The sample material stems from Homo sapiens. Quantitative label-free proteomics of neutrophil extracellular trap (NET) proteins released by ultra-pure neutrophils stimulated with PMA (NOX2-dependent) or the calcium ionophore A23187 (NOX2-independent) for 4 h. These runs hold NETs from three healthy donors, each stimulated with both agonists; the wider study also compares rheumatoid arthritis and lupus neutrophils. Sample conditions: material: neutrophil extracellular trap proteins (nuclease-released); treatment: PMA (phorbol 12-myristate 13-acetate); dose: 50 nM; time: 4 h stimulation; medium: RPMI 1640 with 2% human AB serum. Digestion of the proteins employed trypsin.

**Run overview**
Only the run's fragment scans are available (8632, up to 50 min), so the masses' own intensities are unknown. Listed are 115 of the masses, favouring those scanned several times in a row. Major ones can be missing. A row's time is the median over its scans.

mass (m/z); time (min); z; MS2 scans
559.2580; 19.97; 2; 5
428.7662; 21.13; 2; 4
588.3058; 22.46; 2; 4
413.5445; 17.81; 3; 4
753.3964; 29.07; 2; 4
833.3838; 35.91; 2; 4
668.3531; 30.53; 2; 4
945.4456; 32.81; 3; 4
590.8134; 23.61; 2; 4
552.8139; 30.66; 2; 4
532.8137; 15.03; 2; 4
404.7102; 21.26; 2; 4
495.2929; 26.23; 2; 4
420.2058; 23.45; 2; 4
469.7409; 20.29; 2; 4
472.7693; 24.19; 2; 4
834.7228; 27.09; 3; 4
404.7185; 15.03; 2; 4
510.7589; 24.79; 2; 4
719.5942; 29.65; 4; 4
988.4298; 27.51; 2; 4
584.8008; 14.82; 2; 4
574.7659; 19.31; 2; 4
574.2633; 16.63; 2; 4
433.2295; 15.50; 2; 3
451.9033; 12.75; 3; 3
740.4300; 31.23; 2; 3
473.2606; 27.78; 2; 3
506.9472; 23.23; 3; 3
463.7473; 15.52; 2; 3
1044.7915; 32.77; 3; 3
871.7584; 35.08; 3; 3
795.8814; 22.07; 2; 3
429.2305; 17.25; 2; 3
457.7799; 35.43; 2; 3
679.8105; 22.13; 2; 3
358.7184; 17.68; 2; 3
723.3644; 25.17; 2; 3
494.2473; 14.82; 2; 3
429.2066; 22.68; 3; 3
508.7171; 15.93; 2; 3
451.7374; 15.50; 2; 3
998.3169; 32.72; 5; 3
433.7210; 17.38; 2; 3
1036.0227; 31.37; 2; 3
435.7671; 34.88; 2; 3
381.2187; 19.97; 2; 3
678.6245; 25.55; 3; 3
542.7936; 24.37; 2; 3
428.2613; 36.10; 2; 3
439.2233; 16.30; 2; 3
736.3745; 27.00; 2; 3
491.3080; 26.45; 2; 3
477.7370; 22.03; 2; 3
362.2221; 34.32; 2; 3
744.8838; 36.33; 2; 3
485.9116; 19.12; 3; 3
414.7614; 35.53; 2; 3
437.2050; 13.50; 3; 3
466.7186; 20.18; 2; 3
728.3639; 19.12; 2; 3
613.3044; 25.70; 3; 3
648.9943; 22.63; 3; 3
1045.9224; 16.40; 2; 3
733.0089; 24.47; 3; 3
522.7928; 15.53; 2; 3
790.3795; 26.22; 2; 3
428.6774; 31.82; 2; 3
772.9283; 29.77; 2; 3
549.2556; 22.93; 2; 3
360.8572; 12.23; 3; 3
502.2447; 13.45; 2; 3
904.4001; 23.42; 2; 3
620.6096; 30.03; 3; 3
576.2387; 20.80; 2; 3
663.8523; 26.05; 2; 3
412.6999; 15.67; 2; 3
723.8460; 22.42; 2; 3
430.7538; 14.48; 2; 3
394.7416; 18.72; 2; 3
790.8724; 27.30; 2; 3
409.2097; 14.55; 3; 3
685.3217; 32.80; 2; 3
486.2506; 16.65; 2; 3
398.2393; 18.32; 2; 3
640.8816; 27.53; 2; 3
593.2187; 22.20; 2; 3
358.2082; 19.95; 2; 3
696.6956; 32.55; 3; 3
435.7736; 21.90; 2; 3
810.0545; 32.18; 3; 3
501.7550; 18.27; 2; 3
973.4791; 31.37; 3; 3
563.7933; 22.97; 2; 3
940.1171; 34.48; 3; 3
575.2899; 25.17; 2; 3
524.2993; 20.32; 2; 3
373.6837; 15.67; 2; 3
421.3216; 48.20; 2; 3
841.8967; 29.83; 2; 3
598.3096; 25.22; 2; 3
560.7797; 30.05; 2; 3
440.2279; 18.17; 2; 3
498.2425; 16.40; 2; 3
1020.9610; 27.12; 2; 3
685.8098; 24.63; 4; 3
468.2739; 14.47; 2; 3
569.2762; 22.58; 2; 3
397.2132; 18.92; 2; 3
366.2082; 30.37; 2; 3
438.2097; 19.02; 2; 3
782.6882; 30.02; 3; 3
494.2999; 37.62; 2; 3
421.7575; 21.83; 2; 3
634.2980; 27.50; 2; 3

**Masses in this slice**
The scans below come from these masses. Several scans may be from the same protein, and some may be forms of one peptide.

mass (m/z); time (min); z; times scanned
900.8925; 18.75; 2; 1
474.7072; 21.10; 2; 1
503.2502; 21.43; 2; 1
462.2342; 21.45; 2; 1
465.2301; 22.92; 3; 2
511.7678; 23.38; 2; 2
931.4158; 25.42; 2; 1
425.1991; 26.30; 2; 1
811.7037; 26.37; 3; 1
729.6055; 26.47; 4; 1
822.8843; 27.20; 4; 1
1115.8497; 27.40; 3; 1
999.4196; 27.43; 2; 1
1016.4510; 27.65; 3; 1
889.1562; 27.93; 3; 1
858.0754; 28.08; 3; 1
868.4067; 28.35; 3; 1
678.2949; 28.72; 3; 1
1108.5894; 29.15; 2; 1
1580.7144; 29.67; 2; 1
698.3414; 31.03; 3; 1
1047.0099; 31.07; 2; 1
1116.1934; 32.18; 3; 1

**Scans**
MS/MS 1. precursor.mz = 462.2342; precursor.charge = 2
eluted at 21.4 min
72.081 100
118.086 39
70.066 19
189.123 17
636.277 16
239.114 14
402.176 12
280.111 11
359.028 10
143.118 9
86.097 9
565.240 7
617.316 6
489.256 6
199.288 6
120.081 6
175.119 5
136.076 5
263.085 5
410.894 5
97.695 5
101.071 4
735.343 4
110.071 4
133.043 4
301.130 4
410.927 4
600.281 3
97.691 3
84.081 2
Plausible peptides: {"THYYAVAV": "secure"}
From: Lactotransferrin (LTF, P02788)
Peak identities:
72.081	V immonium
110.071	H immonium
118.086	y1
136.076	Y immonium
189.123	y2
239.114	b2
301.130	internal HY
402.176	b3
565.240	b4
636.277	b5
735.343	b6

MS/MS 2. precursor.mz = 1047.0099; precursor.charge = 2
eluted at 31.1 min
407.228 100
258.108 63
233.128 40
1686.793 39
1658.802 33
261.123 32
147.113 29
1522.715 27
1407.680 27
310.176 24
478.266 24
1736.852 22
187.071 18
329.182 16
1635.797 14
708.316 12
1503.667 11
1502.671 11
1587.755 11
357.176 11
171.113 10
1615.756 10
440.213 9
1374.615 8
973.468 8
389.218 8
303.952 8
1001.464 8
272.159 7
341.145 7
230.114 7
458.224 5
Plausible peptides: {"ADAVTLDGGFIYEAGLAPYK with a sodium ion in place of a proton (+21.982 Da); the site is not settled": "probable"}
From: Lactotransferrin (LTF, P02788)
Peak identities:
147.113	y1
171.113	internal AV
187.071	b2
230.114	a3
233.128	internal PY-CO
258.108	b3
261.123	internal PY
272.159	internal AVT
310.176	y2
329.182	a4
357.176	b4
389.218	y3-H2O
407.228	y3
440.213	b5-H2O
458.224	b5
478.266	y4
708.316	b7
1374.615	b13
1502.671	b15
1503.667	b15 iso1
1522.715	y14
1587.755	a16
1615.756	b16
1635.797	y15
1658.802	a17
1686.793	b17
1736.852	y16

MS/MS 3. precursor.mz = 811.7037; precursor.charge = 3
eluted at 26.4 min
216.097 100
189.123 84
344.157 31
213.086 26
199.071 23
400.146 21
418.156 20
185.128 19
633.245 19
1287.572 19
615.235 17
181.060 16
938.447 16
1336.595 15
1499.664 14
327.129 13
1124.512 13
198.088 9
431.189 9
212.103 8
Plausible peptides: {"SQQSSDPDPNC[+57.0215]VDRPVEGYLAV": "uncertain"}
From: Lactotransferrin (LTF, P02788), if the peptide is right
Peak identities:
185.128	internal LA
189.123	y2
198.088	b2-H2O
199.071	b2-NH3
212.103	internal PN
213.086	internal DP
216.097	b2
327.129	b3-NH3
344.157	b3
418.156	internal QSSD
431.189	b4
615.235	b6-H2O
633.245	b6

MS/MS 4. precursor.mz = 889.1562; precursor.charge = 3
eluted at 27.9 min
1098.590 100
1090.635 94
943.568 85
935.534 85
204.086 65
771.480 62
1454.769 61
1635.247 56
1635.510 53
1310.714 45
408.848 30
Plausible peptides: {"VPPRIDSGLYLGSGYFTAIQNLRK": "probable"}
From: Lactotransferrin (LTF, P02788)
Peak identities:
771.480	y6
935.534	b9
943.568	y8
1090.635	y9
1098.590	b10
1310.714	y11
1454.769	y13

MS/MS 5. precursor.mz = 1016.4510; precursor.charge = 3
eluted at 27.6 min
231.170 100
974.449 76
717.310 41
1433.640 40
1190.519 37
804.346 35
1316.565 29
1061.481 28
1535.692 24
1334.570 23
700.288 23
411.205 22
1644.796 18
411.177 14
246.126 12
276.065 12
Plausible peptides: {"KC[+57.0215]NQWSGLSEGSVTC[+57.0215]SSASTTEDC[+57.0215]IALV": "probable"}
From: Lactotransferrin (LTF, P02788)
Peak identities:
231.170	y2
276.065	internal DC[+57.0215]
700.288	b5-NH3
717.310	b5
804.346	b6
974.449	b8
1061.481	b9
1190.519	b10
1316.565	b12-H2O
1334.570	b12
1433.640	b13

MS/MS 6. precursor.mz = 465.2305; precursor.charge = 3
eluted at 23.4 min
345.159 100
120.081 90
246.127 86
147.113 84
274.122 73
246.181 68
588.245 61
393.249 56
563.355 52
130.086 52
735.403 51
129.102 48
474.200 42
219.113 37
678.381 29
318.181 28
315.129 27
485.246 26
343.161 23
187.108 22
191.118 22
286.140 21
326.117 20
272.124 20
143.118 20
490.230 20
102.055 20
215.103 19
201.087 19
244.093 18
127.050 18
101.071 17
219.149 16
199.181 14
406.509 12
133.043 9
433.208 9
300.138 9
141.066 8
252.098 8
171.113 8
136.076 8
Plausible peptides: {"C[+57.0215]LAENAGDVAFVK": "secure"}
From: Lactotransferrin (LTF, P02788)
Peak identities:
102.055	E immonium
120.081	F immonium
129.102	y1-H2O
130.086	y1-NH3
133.043	a1
143.118	internal VA-CO
147.113	y1
171.113	internal VA
187.108	internal DV-CO
191.118	internal AF-CO
201.087	internal AE
215.103	internal DV
219.113	internal AF
244.093	internal EN
246.127	a2
246.181	y2
272.124	internal GDV
274.122	b2
286.140	internal DVA
315.129	internal AEN
318.181	internal VAF
343.161	internal AGDV
345.159	b3
393.249	y3
433.208	internal DVAF
474.200	b4
563.355	y5
588.245	b5
678.381	y6
735.403	y7

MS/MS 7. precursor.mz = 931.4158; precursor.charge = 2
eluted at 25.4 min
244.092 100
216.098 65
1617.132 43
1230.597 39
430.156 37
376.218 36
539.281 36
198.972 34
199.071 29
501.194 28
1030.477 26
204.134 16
Plausible peptides: {"[+57.0215]-GEADAMSLDGGYVYTAGK": "outside chance"}
From: Lactotransferrin (LTF, P02788), if the peptide is right
Peak identities:
204.134	y2
216.098	a2
244.092	b2
376.218	y4
430.156	b4
501.194	b5
539.281	y5
1030.477	y10
1230.597	y12

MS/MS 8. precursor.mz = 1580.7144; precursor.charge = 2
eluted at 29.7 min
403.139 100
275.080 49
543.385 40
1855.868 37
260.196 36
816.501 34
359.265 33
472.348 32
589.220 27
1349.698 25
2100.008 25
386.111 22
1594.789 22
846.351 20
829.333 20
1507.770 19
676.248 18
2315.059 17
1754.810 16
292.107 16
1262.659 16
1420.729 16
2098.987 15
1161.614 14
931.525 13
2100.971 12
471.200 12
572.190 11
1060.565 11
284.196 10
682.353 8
Plausible peptides: {"C[+57.0215]NQWSGLSEGSVTC[+57.0215]SSASTTEDC[+57.0215]IALVLK": "secure"}
From: Lactotransferrin (LTF, P02788)
Peak identities:
260.196	y2
275.080	b2
284.196	internal ALV
359.265	y3
386.111	b3-NH3
403.139	b3
472.348	y4
543.385	y5
572.190	b4-NH3
589.220	b4
676.248	b5
816.501	y7
829.333	b7-NH3
846.351	b7
931.525	y8
1060.565	y9
1161.614	y10
1262.659	y11
1349.698	y12
1420.729	y13
1507.770	y14
1594.789	y15
1754.810	y16
1855.868	y17
2098.987	y20
2315.059	y22

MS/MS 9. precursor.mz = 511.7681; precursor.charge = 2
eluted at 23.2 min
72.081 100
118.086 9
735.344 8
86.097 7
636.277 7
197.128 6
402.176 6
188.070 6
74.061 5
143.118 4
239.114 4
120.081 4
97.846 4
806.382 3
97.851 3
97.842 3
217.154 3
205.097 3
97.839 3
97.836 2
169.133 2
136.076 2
Against scan 1, the neutral mass is about 99.07 Da heavier. Shared peaks include scan 1's b2, b3, b5, b6 and y1.
Plausible peptides: {"THYYAVAVV": "secure"}
From: Lactotransferrin (LTF, P02788)
Peak identities:
72.081	V immonium
74.061	a1
118.086	y1
136.076	Y immonium
217.154	y2
239.114	b2
402.176	b3
636.277	b5
735.344	b6
806.382	b7

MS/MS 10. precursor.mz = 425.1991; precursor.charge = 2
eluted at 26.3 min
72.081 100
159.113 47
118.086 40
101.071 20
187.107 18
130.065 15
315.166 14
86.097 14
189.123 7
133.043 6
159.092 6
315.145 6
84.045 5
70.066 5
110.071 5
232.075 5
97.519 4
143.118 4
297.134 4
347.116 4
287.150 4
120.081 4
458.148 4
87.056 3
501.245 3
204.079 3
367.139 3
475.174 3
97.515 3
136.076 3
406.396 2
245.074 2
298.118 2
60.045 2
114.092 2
Plausible peptides: {"SVQWC[+57.0215]AV": "probable"}
From: Lactotransferrin (LTF, P02788)
Peak identities:
60.045	a1
72.081	V immonium
84.045	Q-NH3 immonium
101.071	Q immonium
118.086	y1
133.043	C(cam) immonium
159.092	W immonium
159.113	a2
187.107	b2
189.123	y2
204.079	internal C[+57.0215]A-CO
232.075	internal C[+57.0215]A
287.150	internal QW-CO
315.145	internal QW
315.166	b3
347.116	internal WC[+57.0215]
475.174	internal QWC[+57.0215]
501.245	b4

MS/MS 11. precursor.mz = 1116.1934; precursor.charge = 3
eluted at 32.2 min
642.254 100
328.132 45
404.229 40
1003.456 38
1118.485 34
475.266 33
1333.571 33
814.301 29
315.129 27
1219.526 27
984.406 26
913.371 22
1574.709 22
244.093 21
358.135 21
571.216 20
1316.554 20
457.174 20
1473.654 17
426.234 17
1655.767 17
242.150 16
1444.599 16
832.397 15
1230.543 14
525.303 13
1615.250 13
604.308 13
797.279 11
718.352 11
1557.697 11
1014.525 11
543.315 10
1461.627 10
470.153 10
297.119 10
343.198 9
Plausible peptides: {"C[+39.9949]LAENAGDVAFVKDVTVLQNTDGNNNEAWAK": "favoured"}
From: Lactotransferrin (LTF, P02788), if the peptide is right
Peak identities:
242.150	internal LQ
244.093	internal EN
297.119	internal AEN-H2O
315.129	internal AEN
328.132	b3
343.198	internal VKD
358.135	internal NNE
404.229	y3
457.174	b4
475.266	y4
571.216	b5
604.308	y5
642.254	b6
718.352	y6
797.279	b8-NH3
814.301	b8
832.397	y7
913.371	b9
984.406	b10
1003.456	y9
1118.485	y10
1219.526	y11
1230.543	b12
1316.554	y12-NH3
1333.571	y12
1444.599	y13-NH3
1461.627	y13
1473.654	b14
1557.697	y14-NH3
1574.709	y14
1655.767	b16-H2O

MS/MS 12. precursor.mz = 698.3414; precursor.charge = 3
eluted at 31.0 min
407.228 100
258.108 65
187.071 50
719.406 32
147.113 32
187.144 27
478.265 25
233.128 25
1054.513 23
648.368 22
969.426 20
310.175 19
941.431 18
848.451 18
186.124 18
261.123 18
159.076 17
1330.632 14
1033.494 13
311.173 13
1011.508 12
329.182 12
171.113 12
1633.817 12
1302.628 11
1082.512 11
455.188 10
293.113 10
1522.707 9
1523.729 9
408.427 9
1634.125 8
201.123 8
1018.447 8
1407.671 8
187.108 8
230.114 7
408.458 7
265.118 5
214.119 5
Same neutral mass as scan 2, at another charge and at about the same time. Shared peaks include that scan's b2, b3, y1, y2, y3, y4 and y14.
Plausible peptides: {"ADAVTLDGGFIYEAGLAPYK and a sodium ion in place of a proton (+21.982 Da), position not fixed by the fragments": "probable"}
From: Lactotransferrin (LTF, P02788)
Peak identities:
147.113	y1
159.076	a2
171.113	internal AV
187.071	b2
201.123	internal VT
230.114	a3
233.128	internal PY-CO
258.108	b3
261.123	internal PY
265.118	internal YE-CO
293.113	internal YE
310.175	y2
407.228	y3
478.265	y4
648.368	y6
719.406	y7
848.451	y8
941.431	a10
969.426	b10
1011.508	y9
1054.513	a11
1082.512	b11
1522.707	y14

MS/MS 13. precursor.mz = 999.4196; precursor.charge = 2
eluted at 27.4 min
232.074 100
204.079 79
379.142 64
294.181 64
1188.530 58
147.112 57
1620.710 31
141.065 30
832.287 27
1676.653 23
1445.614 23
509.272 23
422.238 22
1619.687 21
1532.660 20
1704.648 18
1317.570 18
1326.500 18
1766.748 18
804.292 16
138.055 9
Plausible peptides: {"C[+57.0215]AFSSQEPYFSYSGAFK + a sodium ion in place of a proton (+21.982 Da) (site open)": "probable"}
From: Lactotransferrin (LTF, P02788)
Peak identities:
147.112	y1
204.079	a2
232.074	b2
294.181	y2
379.142	b3
422.238	y4
509.272	y5
804.292	a7
832.287	b7
1317.570	y11
1326.500	b11
1445.614	y12
1532.660	y13
1619.687	y14
1676.653	a15
1704.648	b15
1766.748	y15

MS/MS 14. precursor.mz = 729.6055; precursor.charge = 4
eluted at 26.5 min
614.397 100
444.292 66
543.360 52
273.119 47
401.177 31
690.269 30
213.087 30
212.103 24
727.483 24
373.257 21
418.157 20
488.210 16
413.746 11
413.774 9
Plausible peptides: {"[+57.0215]-SQQSSDPDPNC[+57.0215]VDRPVEGYLAVAVVR": "uncertain"}
From: Lactotransferrin (LTF, P02788), if the peptide is right
Peak identities:
212.103	internal PN
213.087	internal DP
273.119	b2
373.257	y3
401.177	b3
418.157	internal QSSD
444.292	y4
488.210	b4
543.360	y5
614.397	y6
690.269	b6
727.483	y7

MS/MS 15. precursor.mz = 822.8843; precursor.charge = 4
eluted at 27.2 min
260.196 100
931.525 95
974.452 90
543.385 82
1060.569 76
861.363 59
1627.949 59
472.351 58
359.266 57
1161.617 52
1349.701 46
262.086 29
Compared with scan 8, the neutral mass is about 128.09 Da heavier. Recurring here: that scan's y2, y3, y4, y5, y8, y9, y10 and y12. Shifted by that mass: scan 8's b7 to 974.452 (b8 here).
Plausible peptides: {"KC[+57.0215]NQWSGLSEGSVTC[+57.0215]SSASTTEDC[+57.0215]IALVLK": "probable"}
From: Lactotransferrin (LTF, P02788)
Peak identities:
260.196	y2
262.086	internal TC[+57.0215]
359.266	y3
472.351	y4
543.385	y5
861.363	b7
931.525	y8
974.452	b8
1060.569	y9
1161.617	y10
1349.701	y12

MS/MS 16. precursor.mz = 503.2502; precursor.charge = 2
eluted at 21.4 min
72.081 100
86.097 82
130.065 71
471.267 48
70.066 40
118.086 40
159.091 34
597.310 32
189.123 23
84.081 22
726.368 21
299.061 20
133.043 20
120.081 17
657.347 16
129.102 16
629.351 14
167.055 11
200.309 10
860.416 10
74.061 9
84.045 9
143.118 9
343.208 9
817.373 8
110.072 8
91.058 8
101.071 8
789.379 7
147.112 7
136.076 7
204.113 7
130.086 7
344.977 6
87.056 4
Compared with scan 10, the neutral mass is about 156.10 Da heavier. Shared peaks include that scan's y1 and y2. Moved by the same mass: scan 10's b2 to 343.208 (b3 here), b3 to 471.267 (b4 here), b4 to 657.347 (b5 here).
Plausible peptides: {"RSVQWC[+57.0215]AV": "secure"}
From: Lactotransferrin (LTF, P02788)
Peak identities:
72.081	V immonium
84.045	Q-NH3 immonium
101.071	Q immonium
118.086	y1
133.043	C(cam) immonium
159.091	W immonium
189.123	y2
343.208	b3
471.267	b4
629.351	a5
657.347	b5
789.379	a6
817.373	b6

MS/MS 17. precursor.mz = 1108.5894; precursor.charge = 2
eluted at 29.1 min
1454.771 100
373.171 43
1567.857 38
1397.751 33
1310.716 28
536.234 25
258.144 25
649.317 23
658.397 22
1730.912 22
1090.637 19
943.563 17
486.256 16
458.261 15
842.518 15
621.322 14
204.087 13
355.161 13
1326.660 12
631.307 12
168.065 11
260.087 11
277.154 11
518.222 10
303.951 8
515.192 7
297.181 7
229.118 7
Relative to scan 4, the neutral mass is about 449.28 Da lighter. The peaks in common include that scan's y8, y9, y11 and y13. Moved by the same mass: that scan's b9 to 486.256 (b5 here), b10 to 649.317 (b6 here).
Plausible peptides: {"IDSGLYLGSGYFTAIQNLRK": "secure"}
From: Lactotransferrin (LTF, P02788)
Peak identities:
229.118	b2
258.144	internal SGL
260.087	internal DSG
277.154	internal LY
355.161	b4-H2O
373.171	b4
458.261	a5
486.256	b5
621.322	a6
631.307	b6-H2O
649.317	b6
658.397	y5
842.518	y7
943.563	y8
1090.637	y9
1310.716	y11
1397.751	y12
1454.771	y13
1567.857	y14
1730.912	y15

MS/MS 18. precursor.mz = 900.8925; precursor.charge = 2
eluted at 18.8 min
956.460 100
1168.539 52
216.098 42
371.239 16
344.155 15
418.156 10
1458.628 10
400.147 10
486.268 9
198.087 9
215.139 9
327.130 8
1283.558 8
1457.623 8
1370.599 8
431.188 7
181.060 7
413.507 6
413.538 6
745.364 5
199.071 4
Plausible peptides: {"SQQSSDPDPNC[+57.0215]VDRPV": "secure"}
From: Lactotransferrin (LTF, P02788)
Peak identities:
198.087	b2-H2O
199.071	b2-NH3
215.139	y2
216.098	b2
327.130	b3-NH3
344.155	b3
371.239	y3
418.156	internal QSSD
431.188	b4
486.268	y4
745.364	y6
956.460	y8
1168.539	y10
1283.558	y11
1370.599	y12
1457.623	y13
1458.628	y13 iso1

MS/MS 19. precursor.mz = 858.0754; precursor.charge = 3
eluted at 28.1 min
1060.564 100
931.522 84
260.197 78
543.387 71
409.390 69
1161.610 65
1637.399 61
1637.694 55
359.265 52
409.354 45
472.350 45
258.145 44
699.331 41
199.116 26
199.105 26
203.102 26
Compared with scan 8, the neutral mass is about 588.21 Da lighter. Shared peaks include that scan's y2, y3, y4, y5, y8, y9 and y10. Shifted by that mass: that scan's b7 to 258.145 (b3 here).
Plausible peptides: {"SGLSEGSVTC[+57.0215]SSASTTEDC[+57.0215]IALVLK": "probable"}
From: Lactotransferrin (LTF, P02788)
Peak identities:
203.102	internal TT
258.145	b3
260.197	y2
359.265	y3
472.350	y4
543.387	y5
699.331	b8-H2O
931.522	y8
1060.564	y9
1161.610	y10

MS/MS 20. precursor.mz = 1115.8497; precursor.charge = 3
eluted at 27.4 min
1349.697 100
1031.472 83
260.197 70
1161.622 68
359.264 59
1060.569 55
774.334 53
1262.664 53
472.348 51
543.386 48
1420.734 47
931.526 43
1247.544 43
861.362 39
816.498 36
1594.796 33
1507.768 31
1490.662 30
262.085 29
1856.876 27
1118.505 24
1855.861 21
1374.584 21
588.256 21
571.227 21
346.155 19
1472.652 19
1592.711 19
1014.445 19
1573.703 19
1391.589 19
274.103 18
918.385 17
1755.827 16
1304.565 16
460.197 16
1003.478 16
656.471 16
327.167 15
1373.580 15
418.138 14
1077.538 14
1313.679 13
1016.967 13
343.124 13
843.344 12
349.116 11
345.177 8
Against scan 15, this peptide measures about 57.02 Da heavier. The peaks in common include scan 15's y2, y3, y4, y5, y8, y9, y10 and y12. Shifted by that mass: scan 15's b7 to 918.385, b8 to 1031.472.
Plausible peptides: {"[+57.0215]-KC[+57.0215]NQWSGLSEGSVTC[+57.0215]SSASTTEDC[+57.0215]IALVLK": "favoured", "K[+57.0215]C[+57.0215]NQWSGLSEGSVTC[+57.0215]SSASTTEDC[+57.0215]IALVLK": "outside chance"}
From: Lactotransferrin (LTF, P02788)
Peak identities (top candidate):
260.197	y2
262.085	internal TC[+57.0215]
274.103	internal SEG
345.177	internal SGLS
346.155	b2
349.116	internal TC[+57.0215]S
359.264	y3
460.197	b3
472.348	y4
543.386	y5
571.227	b4-NH3
588.256	b4
656.471	y6
774.334	b5
816.498	y7
861.362	b6
918.385	b7
931.526	y8
1003.478	a8
1014.445	b8-NH3
1031.472	b8
1060.569	y9
1118.505	b9
1161.622	y10
1247.544	b10
1262.664	y11
1304.565	b11
1349.697	y12
1373.580	b12-H2O
1374.584	b12-NH3
1391.589	b12
1420.734	y13
1472.652	b13-H2O
1490.662	b13
1507.768	y14
1573.703	b14-H2O
1594.796	y15
1855.861	y17
1856.876	y17 iso1

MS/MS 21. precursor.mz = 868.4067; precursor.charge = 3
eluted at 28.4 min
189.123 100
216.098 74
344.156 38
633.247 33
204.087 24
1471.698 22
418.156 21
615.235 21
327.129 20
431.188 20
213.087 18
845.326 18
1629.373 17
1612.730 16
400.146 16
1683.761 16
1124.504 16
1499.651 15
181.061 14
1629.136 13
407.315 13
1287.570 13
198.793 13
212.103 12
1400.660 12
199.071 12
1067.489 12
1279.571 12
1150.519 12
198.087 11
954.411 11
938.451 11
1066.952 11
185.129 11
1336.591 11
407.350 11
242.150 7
Compared with scan 18, this peptide measures about 802.43 Da heavier. Recurring here: that scan's b2, b3 and b4.
Plausible peptides: {"SQQSSDPDPNC[+57.0215]VDRPVEGYLAVAV": "probable"}
From: Lactotransferrin (LTF, P02788)
Peak identities:
185.129	internal LA
189.123	y2
198.087	b2-H2O
199.071	b2-NH3
212.103	internal PN
213.087	internal DP
216.098	b2
242.150	internal AVA
327.129	b3-NH3
344.156	b3
418.156	internal QSSD
431.188	b4
615.235	b6-H2O
633.247	b6
845.326	b8

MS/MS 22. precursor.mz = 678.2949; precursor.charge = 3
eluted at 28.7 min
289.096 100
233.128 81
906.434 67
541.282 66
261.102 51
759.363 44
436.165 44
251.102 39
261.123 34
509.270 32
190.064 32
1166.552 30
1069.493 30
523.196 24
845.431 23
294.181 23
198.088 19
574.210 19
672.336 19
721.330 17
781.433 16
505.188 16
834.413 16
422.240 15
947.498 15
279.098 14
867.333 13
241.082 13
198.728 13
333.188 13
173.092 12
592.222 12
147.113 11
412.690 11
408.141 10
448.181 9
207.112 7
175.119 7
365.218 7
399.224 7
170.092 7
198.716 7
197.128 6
Relative to scan 13, the neutral mass is about 35.04 Da heavier. Recurring here: scan 13's y1, y2, y4 and y5. Shifted by that mass: scan 13's b7 to 867.333.
Plausible peptides: {"[+57.0215]-C[+57.0215]AFSSQEPYFSYSGAFK": "favoured"}
From: Lactotransferrin (LTF, P02788), if the peptide is right
Peak identities:
147.113	y1
190.064	a1
233.128	internal PY-CO
251.102	internal SY
261.102	a2
261.123	internal PY
289.096	b2
294.181	y2
365.218	y3
422.240	y4
436.165	b3
505.188	b4-H2O
509.270	y5
523.196	b4
592.222	b5-H2O
672.336	y6
759.363	y7
867.333	b7
906.434	y8
1069.493	y9
1166.552	y10

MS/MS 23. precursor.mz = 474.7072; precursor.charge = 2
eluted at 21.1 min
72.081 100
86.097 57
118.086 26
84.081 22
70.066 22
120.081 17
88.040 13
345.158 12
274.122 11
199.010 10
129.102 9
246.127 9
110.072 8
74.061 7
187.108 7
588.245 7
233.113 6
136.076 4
Against scan 6, this peptide measures about 445.27 Da lighter. Recurring here: that scan's b2, b3 and b5. Shifted by that mass: scan 6's y5 to 118.086 (y1 here), y6 to 233.113 (y2 here).
Plausible peptides: {"C[+57.0215]LAENAGDV": "secure"}
From: Lactotransferrin (LTF, P02788)
Peak identities:
72.081	V immonium
86.097	L/I immonium
88.040	D immonium
118.086	y1
233.113	y2
246.127	a2
274.122	b2
345.158	b3
588.245	b5

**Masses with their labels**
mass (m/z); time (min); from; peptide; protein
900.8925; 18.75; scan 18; SQQSSDPDPNC[+57.0215]VDRPV; LTF
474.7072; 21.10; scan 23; C[+57.0215]LAENAGDV; LTF
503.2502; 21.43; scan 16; RSVQWC[+57.0215]AV; LTF
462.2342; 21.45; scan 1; THYYAVAV; LTF
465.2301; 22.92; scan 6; C[+57.0215]LAENAGDVAFVK; LTF
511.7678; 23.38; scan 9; THYYAVAVV; LTF
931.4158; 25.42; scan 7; [+57.0215]-GEADAMSLDGGYVYTAGK (only a guess); LTF, if the peptide is right
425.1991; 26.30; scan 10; SVQWC[+57.0215]AV; LTF
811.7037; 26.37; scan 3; SQQSSDPDPNC[+57.0215]VDRPVEGYLAV (uncertain); LTF, if the peptide is right
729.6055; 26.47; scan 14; [+57.0215]-SQQSSDPDPNC[+57.0215]VDRPVEGYLAVAVVR (only a guess); LTF, if the peptide is right
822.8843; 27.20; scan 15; KC[+57.0215]NQWSGLSEGSVTC[+57.0215]SSASTTEDC[+57.0215]IALVLK; LTF
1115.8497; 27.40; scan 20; [+57.0215]-KC[+57.0215]NQWSGLSEGSVTC[+57.0215]SSASTTEDC[+57.0215]IALVLK (site uncertain); LTF
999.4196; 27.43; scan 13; C[+57.0215]AFSSQEPYFSYSGAFK, carrying a sodium ion in place of a proton (+21.982 Da) at an undetermined site; LTF
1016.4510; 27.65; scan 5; KC[+57.0215]NQWSGLSEGSVTC[+57.0215]SSASTTEDC[+57.0215]IALV; LTF
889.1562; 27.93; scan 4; VPPRIDSGLYLGSGYFTAIQNLRK; LTF
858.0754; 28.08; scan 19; SGLSEGSVTC[+57.0215]SSASTTEDC[+57.0215]IALVLK; LTF
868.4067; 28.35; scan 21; SQQSSDPDPNC[+57.0215]VDRPVEGYLAVAV; LTF
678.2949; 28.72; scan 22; [+57.0215]-C[+57.0215]AFSSQEPYFSYSGAFK (uncertain); LTF, if the peptide is right
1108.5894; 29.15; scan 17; IDSGLYLGSGYFTAIQNLRK; LTF
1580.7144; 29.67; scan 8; C[+57.0215]NQWSGLSEGSVTC[+57.0215]SSASTTEDC[+57.0215]IALVLK; LTF
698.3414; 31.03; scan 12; ADAVTLDGGFIYEAGLAPYK with a sodium ion in place of a proton (+21.982 Da) (unlocalised); LTF
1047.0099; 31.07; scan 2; ADAVTLDGGFIYEAGLAPYK with a sodium ion in place of a proton (+21.982 Da) (unlocalised); LTF
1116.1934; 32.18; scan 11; C[+39.9949]LAENAGDVAFVKDVTVLQNTDGNNNEAWAK (uncertain); LTF, if the peptide is right

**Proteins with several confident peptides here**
- Scans 1, 2, 4, 5, 6, 8, 9, 10, 12, 13, 15, 16, 17, 18, 19, 20, 21 and 23: 16 peptides of Lactotransferrin (LTF, P02788). These scans cover residues 23-30, 73-92, 109-117, 200-216, 329-352, 376-405, 436-459 and 553-565 of its 710 residues. Scans 3, 7, 11, 14 and 22 may belong here too.